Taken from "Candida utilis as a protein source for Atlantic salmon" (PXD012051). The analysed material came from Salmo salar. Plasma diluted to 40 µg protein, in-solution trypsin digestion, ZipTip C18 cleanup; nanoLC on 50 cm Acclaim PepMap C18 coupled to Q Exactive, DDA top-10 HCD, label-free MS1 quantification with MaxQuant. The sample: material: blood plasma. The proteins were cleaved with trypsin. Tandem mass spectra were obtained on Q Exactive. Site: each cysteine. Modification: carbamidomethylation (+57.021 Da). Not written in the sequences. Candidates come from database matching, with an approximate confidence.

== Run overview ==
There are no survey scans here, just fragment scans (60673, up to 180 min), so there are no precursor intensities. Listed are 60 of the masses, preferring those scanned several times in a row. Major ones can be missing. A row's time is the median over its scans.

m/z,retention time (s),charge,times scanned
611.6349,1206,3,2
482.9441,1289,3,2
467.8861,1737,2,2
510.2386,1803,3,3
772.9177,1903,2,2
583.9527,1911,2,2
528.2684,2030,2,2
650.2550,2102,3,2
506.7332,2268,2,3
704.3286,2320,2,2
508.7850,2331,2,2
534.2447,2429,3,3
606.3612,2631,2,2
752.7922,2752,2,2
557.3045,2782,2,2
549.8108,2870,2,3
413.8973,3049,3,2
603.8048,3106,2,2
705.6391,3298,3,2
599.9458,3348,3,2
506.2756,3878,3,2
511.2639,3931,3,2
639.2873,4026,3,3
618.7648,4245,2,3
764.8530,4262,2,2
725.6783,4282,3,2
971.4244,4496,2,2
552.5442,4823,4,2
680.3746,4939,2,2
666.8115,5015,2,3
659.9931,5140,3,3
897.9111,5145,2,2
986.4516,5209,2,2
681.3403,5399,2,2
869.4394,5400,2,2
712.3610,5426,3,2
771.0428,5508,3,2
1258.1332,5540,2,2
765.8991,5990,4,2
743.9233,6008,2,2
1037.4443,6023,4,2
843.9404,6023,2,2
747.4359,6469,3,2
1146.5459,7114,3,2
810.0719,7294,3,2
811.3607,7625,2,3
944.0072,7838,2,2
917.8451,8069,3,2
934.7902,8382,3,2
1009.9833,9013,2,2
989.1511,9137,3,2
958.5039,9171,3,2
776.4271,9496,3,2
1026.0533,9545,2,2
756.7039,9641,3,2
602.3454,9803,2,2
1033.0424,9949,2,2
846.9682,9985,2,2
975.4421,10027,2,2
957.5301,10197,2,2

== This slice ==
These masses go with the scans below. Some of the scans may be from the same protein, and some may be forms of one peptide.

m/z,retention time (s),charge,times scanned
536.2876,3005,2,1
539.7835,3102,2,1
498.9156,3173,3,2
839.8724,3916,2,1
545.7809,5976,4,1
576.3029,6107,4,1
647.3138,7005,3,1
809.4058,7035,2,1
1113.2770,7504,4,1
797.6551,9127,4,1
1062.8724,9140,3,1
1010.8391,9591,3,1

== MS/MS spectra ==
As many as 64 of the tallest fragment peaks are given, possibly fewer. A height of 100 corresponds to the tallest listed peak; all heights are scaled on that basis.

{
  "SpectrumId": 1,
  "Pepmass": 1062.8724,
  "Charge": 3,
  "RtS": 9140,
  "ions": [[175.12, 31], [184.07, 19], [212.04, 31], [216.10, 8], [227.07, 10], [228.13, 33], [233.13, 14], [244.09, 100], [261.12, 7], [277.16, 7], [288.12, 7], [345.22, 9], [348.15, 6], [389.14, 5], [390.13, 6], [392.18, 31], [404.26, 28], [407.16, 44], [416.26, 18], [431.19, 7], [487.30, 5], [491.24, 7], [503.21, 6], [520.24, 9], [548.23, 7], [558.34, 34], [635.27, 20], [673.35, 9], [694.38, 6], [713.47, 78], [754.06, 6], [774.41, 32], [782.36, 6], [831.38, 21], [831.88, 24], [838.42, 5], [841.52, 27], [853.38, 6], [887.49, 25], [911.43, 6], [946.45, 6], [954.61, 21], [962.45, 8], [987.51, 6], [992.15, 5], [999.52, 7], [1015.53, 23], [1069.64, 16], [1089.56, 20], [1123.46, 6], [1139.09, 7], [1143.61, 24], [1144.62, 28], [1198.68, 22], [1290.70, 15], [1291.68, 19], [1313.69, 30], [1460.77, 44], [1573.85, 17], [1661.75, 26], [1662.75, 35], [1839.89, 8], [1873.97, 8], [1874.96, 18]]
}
Best hit: DQYLDIYVFGVGNEIFDEDIQPLVTKR [firm, 99%]
Matched peaks: y1 at 175.12, y3 at 404.26, y6 at 713.47, y7 at 841.52, y8 at 954.61, y9 at 1069.64, y10 at 1198.68, y11 at 1313.69, y12 at 1460.77, y13 at 1573.85, y16 at 1873.97, y18^2+ at 1015.53, b2 at 244.09, b3 at 407.16, b4 at 520.24, b5 at 635.27, b2-NH3 at 227.07, b3-H2O at 389.14, b3-NH3 at 390.13, b4-NH3 at 503.21, a2 at 216.10, int. YL at 277.16, int. YLD at 392.18, y16 13C at 1874.96

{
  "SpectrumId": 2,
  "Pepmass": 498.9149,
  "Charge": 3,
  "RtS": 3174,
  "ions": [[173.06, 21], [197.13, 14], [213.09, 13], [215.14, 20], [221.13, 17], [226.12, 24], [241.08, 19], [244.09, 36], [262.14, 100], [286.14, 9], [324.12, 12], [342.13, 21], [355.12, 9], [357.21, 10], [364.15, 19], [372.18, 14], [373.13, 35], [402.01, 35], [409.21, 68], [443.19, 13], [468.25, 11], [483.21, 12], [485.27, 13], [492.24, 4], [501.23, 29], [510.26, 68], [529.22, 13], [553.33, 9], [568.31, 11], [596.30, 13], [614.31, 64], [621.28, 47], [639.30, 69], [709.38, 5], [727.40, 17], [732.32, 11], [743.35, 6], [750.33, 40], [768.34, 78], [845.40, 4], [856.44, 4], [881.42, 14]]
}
Best hit: LKDGAELEETFDK [firm, 99%]
Matched peaks: y2 at 262.14, y3 at 409.21, y4 at 510.26, y5 at 639.30, y6 at 768.34, y7 at 881.42, b3 at 357.21, b5 at 485.27, b6 at 614.31, b7 at 727.40, b8 at 856.44, y4-H2O at 492.24, y5-H2O at 621.28, y6-H2O at 750.33, b5-NH3 at 468.25, b6-H2O at 596.30, b7-H2O at 709.38, int. DG at 173.06, int. DGA at 244.09, int. TFD at 364.15, int. KDGA at 372.18, int. DGAE at 373.13

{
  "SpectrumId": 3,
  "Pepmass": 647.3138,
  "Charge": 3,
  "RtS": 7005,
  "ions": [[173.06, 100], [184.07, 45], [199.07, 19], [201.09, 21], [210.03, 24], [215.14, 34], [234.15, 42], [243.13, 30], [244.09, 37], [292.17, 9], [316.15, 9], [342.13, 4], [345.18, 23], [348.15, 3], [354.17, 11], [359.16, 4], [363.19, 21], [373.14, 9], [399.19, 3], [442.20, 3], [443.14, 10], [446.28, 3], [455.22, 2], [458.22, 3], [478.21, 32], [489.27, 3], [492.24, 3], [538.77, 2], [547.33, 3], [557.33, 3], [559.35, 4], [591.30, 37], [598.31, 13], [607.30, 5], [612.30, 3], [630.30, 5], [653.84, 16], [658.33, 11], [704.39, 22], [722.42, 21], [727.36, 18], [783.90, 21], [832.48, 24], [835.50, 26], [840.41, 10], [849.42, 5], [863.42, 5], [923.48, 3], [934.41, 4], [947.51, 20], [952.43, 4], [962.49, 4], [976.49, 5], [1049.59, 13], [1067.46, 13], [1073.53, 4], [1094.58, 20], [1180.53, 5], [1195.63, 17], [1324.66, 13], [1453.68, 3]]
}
Best hit: DGAELEETFDKIIDESK at M+1 [firm, 99%]
Matched peaks: y2 at 234.15, y3 at 363.19, y4 at 478.21, y5 at 591.30, y6 at 704.39, y7 at 832.48, y8 at 947.51, y9 at 1094.58, y10 at 1195.63, y10^2+ at 598.31, y11 at 1324.66, y12^2+ at 727.36, y13^2+ at 783.90, b2 at 173.06, b3 at 244.09, b4 at 373.14, y3-H2O at 345.18, y11-H2O^2+ at 653.84, int. AE at 201.09, int. EL-CO at 215.14, int. EL at 243.13, int. TFDK at 492.24

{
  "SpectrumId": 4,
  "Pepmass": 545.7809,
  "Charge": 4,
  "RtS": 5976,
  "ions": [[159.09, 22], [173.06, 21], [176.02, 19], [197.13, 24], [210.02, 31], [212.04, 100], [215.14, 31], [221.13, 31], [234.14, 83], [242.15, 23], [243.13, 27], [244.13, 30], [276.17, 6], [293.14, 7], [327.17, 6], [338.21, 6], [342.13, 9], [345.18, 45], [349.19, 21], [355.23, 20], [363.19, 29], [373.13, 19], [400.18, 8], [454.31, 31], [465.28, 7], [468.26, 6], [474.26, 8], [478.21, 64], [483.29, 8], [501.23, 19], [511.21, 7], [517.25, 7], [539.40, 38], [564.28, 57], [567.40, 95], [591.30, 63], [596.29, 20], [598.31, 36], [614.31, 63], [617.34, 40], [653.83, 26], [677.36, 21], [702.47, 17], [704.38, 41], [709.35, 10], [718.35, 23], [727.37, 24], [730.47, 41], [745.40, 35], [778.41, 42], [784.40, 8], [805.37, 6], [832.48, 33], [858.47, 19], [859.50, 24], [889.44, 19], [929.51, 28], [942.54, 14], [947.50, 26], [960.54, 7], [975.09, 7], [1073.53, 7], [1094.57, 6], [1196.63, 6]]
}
Against scan 2, the neutral mass is about 685.37 Da heavier. The peaks in common include scan 2's b6. Shifted by that mass: scan 2's y2 to 947.50 (y8 here), y3 to 1094.57 (y9 here).
Best hit: LKDGAELEETFDKIIDESK [firm, 99%]
Matched peaks: y2 at 234.14, y3 at 363.19, y4 at 478.21, y5 at 591.30, y6 at 704.38, y7 at 832.48, y8 at 947.50, y8^2+ at 474.26, y9 at 1094.57, y10^2+ at 598.31, b6 at 614.31, y3-H2O at 345.18, y11-H2O^2+ at 653.83, y12-H2O^2+ at 718.35, precursor^3+ at 727.37, int. DGAE at 373.13

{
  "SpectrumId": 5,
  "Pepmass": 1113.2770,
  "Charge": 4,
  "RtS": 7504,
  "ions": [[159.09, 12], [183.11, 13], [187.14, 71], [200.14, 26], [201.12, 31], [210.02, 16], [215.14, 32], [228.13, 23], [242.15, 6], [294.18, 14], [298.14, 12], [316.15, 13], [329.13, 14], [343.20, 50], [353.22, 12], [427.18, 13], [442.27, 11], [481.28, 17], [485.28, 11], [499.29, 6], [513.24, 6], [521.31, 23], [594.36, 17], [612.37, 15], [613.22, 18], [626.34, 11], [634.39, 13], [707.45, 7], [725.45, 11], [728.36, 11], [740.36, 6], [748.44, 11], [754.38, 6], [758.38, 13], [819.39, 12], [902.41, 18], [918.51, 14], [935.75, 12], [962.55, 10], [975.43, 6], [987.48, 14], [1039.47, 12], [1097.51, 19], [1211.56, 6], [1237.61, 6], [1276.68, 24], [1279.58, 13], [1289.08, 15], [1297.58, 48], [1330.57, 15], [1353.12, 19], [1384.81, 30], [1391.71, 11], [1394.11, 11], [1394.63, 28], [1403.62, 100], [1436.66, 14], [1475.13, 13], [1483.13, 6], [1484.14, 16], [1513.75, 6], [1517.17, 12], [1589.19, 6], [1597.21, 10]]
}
Best hit: TIQVGLISWGTVNLCPDGN[Deamidated]NDVQQESDDDSRDFHINLFK at M+2 [tentative, 40%] or TIQVGLISWGTVNLCPDGNNDVQ[Deamidated]QESDDDSRDFHINLFK at M+2 [speculative, 20%] or TIQVGLISWGTVNLCPDGNNDVQQ[Deamidated]ESDDDSRDFHINLFK at M+2 [speculative, 20%] or TIQVGLISWGTVNLCPDGNN[Deamidated]DVQQESDDDSRDFHINLFK at M+2 [speculative, 10%]
Matched peaks under the best match: y2 at 294.18, y4 at 521.31, y5 at 634.39, y7 at 918.51, y10 at 1276.68, y11 at 1391.71, y20^2+ at 1211.56, y22^2+ at 1297.58, y24^2+ at 1403.62, y27^2+ at 1597.21, y33^3+ at 1279.58, b2 at 215.14, b3 at 343.20, b4 at 442.27, b5 at 499.29, b6 at 612.37, b7 at 725.45, y22-NH3^2+ at 1289.08, y24-H2O^2+ at 1394.63, y25-NH3^2+ at 1475.13, b5-H2O at 481.28, b6-H2O at 594.36, b7-H2O at 707.45, a2 at 187.14, int. IS-H2O at 183.11, int. QV-CO at 200.14, int. IS at 201.12, int. QV at 228.13, int. IQ at 242.15, int. DFHI at 513.24, immonium W at 159.09

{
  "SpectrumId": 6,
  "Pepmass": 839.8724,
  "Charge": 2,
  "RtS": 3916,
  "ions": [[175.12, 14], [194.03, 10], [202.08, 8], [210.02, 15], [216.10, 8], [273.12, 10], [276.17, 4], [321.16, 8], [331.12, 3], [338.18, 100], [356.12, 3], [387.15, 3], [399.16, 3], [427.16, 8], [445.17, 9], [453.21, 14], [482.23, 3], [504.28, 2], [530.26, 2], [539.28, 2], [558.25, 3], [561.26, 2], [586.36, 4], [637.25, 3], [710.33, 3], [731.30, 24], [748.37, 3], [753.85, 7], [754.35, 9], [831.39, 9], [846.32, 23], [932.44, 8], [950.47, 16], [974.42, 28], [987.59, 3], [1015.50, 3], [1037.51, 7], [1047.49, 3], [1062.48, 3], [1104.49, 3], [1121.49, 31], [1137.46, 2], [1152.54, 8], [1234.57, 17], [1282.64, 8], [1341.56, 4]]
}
Best hit: GDSGGALFKDYDDYR [firm, 99%]
Matched peaks: y1 at 175.12, y2 at 338.18, y3 at 453.21, y5 at 731.30, y6 at 846.32, y7 at 974.42, y8 at 1121.49, y8^2+ at 561.26, y9 at 1234.57, y12^2+ at 710.33, y13^2+ at 753.85, b6 at 445.17, b7 at 558.25, b13 at 1341.56, y2-NH3 at 321.16, b5-H2O at 356.12, b6-H2O at 427.16, a7 at 530.26, int. SGG at 202.08, int. SGGA at 273.12, int. FK at 276.17, int. LFKD at 504.28, y13^2+ 13C at 754.35

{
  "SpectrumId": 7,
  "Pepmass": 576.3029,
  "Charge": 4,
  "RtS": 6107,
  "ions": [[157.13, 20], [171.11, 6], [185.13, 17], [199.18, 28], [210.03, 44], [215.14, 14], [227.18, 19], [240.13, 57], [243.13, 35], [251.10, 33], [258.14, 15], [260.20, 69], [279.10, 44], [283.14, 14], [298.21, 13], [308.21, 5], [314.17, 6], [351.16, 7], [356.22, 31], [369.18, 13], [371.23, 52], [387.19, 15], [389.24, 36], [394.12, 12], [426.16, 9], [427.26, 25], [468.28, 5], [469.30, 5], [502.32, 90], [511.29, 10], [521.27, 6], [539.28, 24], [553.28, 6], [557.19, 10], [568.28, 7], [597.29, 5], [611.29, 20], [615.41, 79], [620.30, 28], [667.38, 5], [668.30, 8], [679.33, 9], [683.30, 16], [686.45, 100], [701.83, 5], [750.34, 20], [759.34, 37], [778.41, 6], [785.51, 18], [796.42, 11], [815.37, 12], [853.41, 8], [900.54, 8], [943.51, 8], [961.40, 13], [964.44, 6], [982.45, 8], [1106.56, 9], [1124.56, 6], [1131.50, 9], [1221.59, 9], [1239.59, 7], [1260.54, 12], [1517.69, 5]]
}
Best hit: EKEGIKEFYDYDVALIELK [firm, 99%]
Matched peaks: y2 at 260.20, y3 at 389.24, y4 at 502.32, y5 at 615.41, y5^2+ at 308.21, y6 at 686.45, y7 at 785.51, y8 at 900.54, b2 at 258.14, b3 at 387.19, b9 at 1124.56, b10 at 1239.59, b10^2+ at 620.30, b11^2+ at 701.83, b12 at 1517.69, b12^2+ at 759.34, y3-H2O at 371.23, b2-H2O at 240.13, b3-H2O at 369.18, b5-H2O at 539.28, b6-H2O at 667.38, b7-H2O at 796.42, b9-H2O at 1106.56, b10-H2O at 1221.59, b10-H2O^2+ at 611.29, b12-H2O^2+ at 750.34, int. AL-CO at 157.13, int. GI at 171.11, int. AL at 185.13, int. LI-CO at 199.18, int. IE-CO at 215.14, int. LI at 227.18, int. IE at 243.13, int. YD-CO at 251.10, int. YD at 279.10, int. ALI at 298.21, int. LIE at 356.22, int. DYD at 394.12, int. ALIE at 427.26, int. KEFY at 568.28

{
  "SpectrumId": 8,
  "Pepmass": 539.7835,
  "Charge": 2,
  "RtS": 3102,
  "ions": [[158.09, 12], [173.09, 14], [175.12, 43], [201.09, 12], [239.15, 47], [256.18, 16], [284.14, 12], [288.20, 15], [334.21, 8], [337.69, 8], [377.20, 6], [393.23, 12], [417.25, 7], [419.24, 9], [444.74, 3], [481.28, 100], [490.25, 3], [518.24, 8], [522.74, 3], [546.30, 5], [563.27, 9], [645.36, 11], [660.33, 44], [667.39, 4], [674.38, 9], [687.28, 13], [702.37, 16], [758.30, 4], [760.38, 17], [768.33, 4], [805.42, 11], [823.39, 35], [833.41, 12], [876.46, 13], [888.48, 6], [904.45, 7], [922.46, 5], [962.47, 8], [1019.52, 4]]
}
Best hit: VRYPWMAR [firm, 99%]
Matched peaks: y1 at 175.12, y3 at 377.20, y4 at 563.27, y5 at 660.33, y6 at 823.39, y7^2+ at 490.25, b2 at 256.18, b3 at 419.24, b5 at 702.37, b6 at 833.41, b7 at 904.45, y1-NH3 at 158.09, y7-NH3 at 962.47, b2-NH3 at 239.15, a6 at 805.42, a7 at 876.46, int. PW at 284.14

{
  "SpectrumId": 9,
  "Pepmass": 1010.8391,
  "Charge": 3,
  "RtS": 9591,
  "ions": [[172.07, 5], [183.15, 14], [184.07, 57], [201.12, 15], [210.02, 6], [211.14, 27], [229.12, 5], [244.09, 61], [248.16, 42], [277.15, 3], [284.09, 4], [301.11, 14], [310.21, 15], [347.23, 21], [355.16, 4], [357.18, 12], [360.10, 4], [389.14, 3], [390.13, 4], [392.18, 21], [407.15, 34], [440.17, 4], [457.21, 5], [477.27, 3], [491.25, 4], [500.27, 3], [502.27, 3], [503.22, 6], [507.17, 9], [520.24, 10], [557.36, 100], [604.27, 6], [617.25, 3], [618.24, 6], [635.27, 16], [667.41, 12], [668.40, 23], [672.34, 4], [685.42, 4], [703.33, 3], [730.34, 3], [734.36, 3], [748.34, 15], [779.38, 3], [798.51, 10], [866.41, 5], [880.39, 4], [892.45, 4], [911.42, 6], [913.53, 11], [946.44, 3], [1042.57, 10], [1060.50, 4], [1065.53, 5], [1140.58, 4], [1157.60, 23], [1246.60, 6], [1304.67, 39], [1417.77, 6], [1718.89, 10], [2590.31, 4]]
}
Compared with scan 1, the neutral mass is about 156.10 Da lighter. The peaks in common include that scan's b2, b3, b4 and b5. Shifted by that mass: scan 1's y3 to 248.16 (y2 here), y6 to 557.36 (y5 here), y7 to 685.42 (y6 here), y8 to 798.51 (y7 here), y9 to 913.53 (y8 here).
Best hit: DQYLDIYVFGVGNEIFDEDIQPLVTK [firm, 99%]
Matched peaks: y2 at 248.16, y3 at 347.23, y5 at 557.36, y6 at 685.42, y7 at 798.51, y8 at 913.53, y9 at 1042.57, y10 at 1157.60, y11 at 1304.67, y12 at 1417.77, b2 at 244.09, b3 at 407.15, b4 at 520.24, b5 at 635.27, b6 at 748.34, b7 at 911.42, y6-H2O at 667.41, y6-NH3 at 668.40, y10-NH3 at 1140.58, b3-H2O at 389.14, b3-NH3 at 390.13, b4-NH3 at 503.22, b5-H2O at 617.25, b5-NH3 at 618.24, b6-H2O at 730.34, int. GN at 172.07, int. PL-CO at 183.15, int. VT at 201.12, int. PL at 211.14, int. LD at 229.12, int. YL at 277.15, int. GNE at 301.11, int. PLV at 310.21, int. NEI at 357.18, int. DED at 360.10, int. YLD at 392.18, int. DIYV at 491.25, int. FDED at 507.17

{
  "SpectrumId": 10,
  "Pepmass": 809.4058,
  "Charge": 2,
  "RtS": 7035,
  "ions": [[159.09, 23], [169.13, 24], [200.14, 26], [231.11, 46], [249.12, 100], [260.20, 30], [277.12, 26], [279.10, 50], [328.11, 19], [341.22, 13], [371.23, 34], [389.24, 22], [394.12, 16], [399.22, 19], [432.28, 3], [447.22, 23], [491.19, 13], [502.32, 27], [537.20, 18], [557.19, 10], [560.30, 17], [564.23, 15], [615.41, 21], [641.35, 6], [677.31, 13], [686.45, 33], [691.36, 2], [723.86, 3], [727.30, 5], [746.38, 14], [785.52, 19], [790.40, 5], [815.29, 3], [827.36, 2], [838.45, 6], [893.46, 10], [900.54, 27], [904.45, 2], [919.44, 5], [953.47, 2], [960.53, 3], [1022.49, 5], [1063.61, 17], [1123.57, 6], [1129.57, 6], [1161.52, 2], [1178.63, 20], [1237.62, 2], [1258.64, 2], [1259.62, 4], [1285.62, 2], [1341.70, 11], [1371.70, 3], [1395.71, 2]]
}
Compared with scan 7, this peptide measures about 684.39 Da lighter. The peaks in common include scan 7's y2, y3, y4, y5, y6, y7 and y8.
Best hit: EFYDYDVALIELK [firm, 99%]
Matched peaks: y2 at 260.20, y3 at 389.24, y4 at 502.32, y5 at 615.41, y6 at 686.45, y7 at 785.52, y8 at 900.54, y9 at 1063.61, y10 at 1178.63, y11 at 1341.70, b2 at 277.12, y3-H2O at 371.23, b4-H2O at 537.20, b6-H2O at 815.29, a2 at 249.12, int. YD at 279.10, int. DYD at 394.12, int. DVAL at 399.22, int. YDYD at 557.19

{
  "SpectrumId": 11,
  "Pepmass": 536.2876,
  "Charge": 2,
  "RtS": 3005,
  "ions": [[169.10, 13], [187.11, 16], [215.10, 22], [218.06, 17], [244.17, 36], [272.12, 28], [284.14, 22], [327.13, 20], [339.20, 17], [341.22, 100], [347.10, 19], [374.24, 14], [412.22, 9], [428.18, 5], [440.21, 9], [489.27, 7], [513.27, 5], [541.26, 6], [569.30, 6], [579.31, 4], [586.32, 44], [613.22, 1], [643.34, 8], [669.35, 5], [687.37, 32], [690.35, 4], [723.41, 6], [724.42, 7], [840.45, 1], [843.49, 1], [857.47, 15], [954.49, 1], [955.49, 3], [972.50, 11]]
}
Best hit: VDGITPDNLK [firm, 99%]
Matched peaks: y3 at 374.24, y4 at 489.27, y5 at 586.32, y6 at 687.37, y8 at 857.47, y9 at 972.50, b2 at 215.10, b3 at 272.12, y5-NH3 at 569.30, y6-H2O at 669.35, y8-NH3 at 840.45, y9-H2O at 954.49, a2 at 187.11, int. PDN at 327.13, int. TPDN at 428.18, int. PDNL at 440.21

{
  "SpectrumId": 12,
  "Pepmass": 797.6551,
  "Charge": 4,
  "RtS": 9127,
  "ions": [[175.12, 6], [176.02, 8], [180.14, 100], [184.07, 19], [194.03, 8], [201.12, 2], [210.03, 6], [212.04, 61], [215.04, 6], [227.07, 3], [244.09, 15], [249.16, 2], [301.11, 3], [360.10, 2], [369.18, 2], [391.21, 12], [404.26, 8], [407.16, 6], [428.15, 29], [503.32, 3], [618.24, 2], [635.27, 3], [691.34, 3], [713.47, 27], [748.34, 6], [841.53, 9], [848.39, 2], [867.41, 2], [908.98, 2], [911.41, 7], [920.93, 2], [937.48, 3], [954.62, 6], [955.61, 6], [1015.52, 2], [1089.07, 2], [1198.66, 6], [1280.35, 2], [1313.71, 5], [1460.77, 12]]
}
Best hit: DQYLDIYVFGVGNEIFDEDIQPLVTKR at M+1 [firm, 99%]
Matched peaks: y1 at 175.12, y3 at 404.26, y4 at 503.32, y6 at 713.47, y7 at 841.53, y8 at 954.62, y10 at 1198.66, y11 at 1313.71, y12 at 1460.77, y15^2+ at 908.98, y16^2+ at 937.48, y18^2+ at 1015.52, y19^2+ at 1089.07, b2 at 244.09, b3 at 407.16, b5 at 635.27, b6 at 748.34, b7 at 911.41, b2-NH3 at 227.07, b5-NH3 at 618.24, int. GNE at 301.11, int. DED at 360.10

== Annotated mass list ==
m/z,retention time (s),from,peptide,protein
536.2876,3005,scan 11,VDGITPDNLK,C3/C5 convertase (A0A1S3RH23)
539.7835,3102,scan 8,VRYPWMAR,C3/C5 convertase (A0A1S3RH23)
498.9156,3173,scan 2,LKDGAELEETFDK,C3/C5 convertase (A0A1S3RH23)
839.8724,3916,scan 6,GDSGGALFKDYDDYR,C3/C5 convertase (A0A1S3RH23)
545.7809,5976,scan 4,LKDGAELEETFDKIIDESK,C3/C5 convertase (A0A1S3RH23)
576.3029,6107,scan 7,EKEGIKEFYDYDVALIELK,C3/C5 convertase (A0A1S3RH23)
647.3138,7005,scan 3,DGAELEETFDKIIDESK at M+1,C3/C5 convertase (A0A1S3RH23)
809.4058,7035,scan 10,EFYDYDVALIELK,C3/C5 convertase (A0A1S3RH23)
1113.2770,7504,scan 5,TIQVGLISWGTVNLCPDGN[Deamidated]NDVQQESDDDSRDFHINLFK at M+2 (uncertain),C3/C5 convertase (A0A1S3RH23)
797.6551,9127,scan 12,DQYLDIYVFGVGNEIFDEDIQPLVTKR at M+1,C3/C5 convertase (A0A1S3RH23)
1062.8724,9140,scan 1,DQYLDIYVFGVGNEIFDEDIQPLVTKR,C3/C5 convertase (A0A1S3RH23)
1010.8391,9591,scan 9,DQYLDIYVFGVGNEIFDEDIQPLVTK,C3/C5 convertase (A0A1S3RH23)

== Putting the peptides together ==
- Scans 1, 2, 3, 4, 5, 6, 7, 8, 9, 10, 11 and 12: 11 peptides of C3/C5 convertase (LOC106602980, A0A1S3RH23). These scans cover residues 412-438, 447-465, 486-493, 559-577, 662-671 and 695-748 of its 772 residues.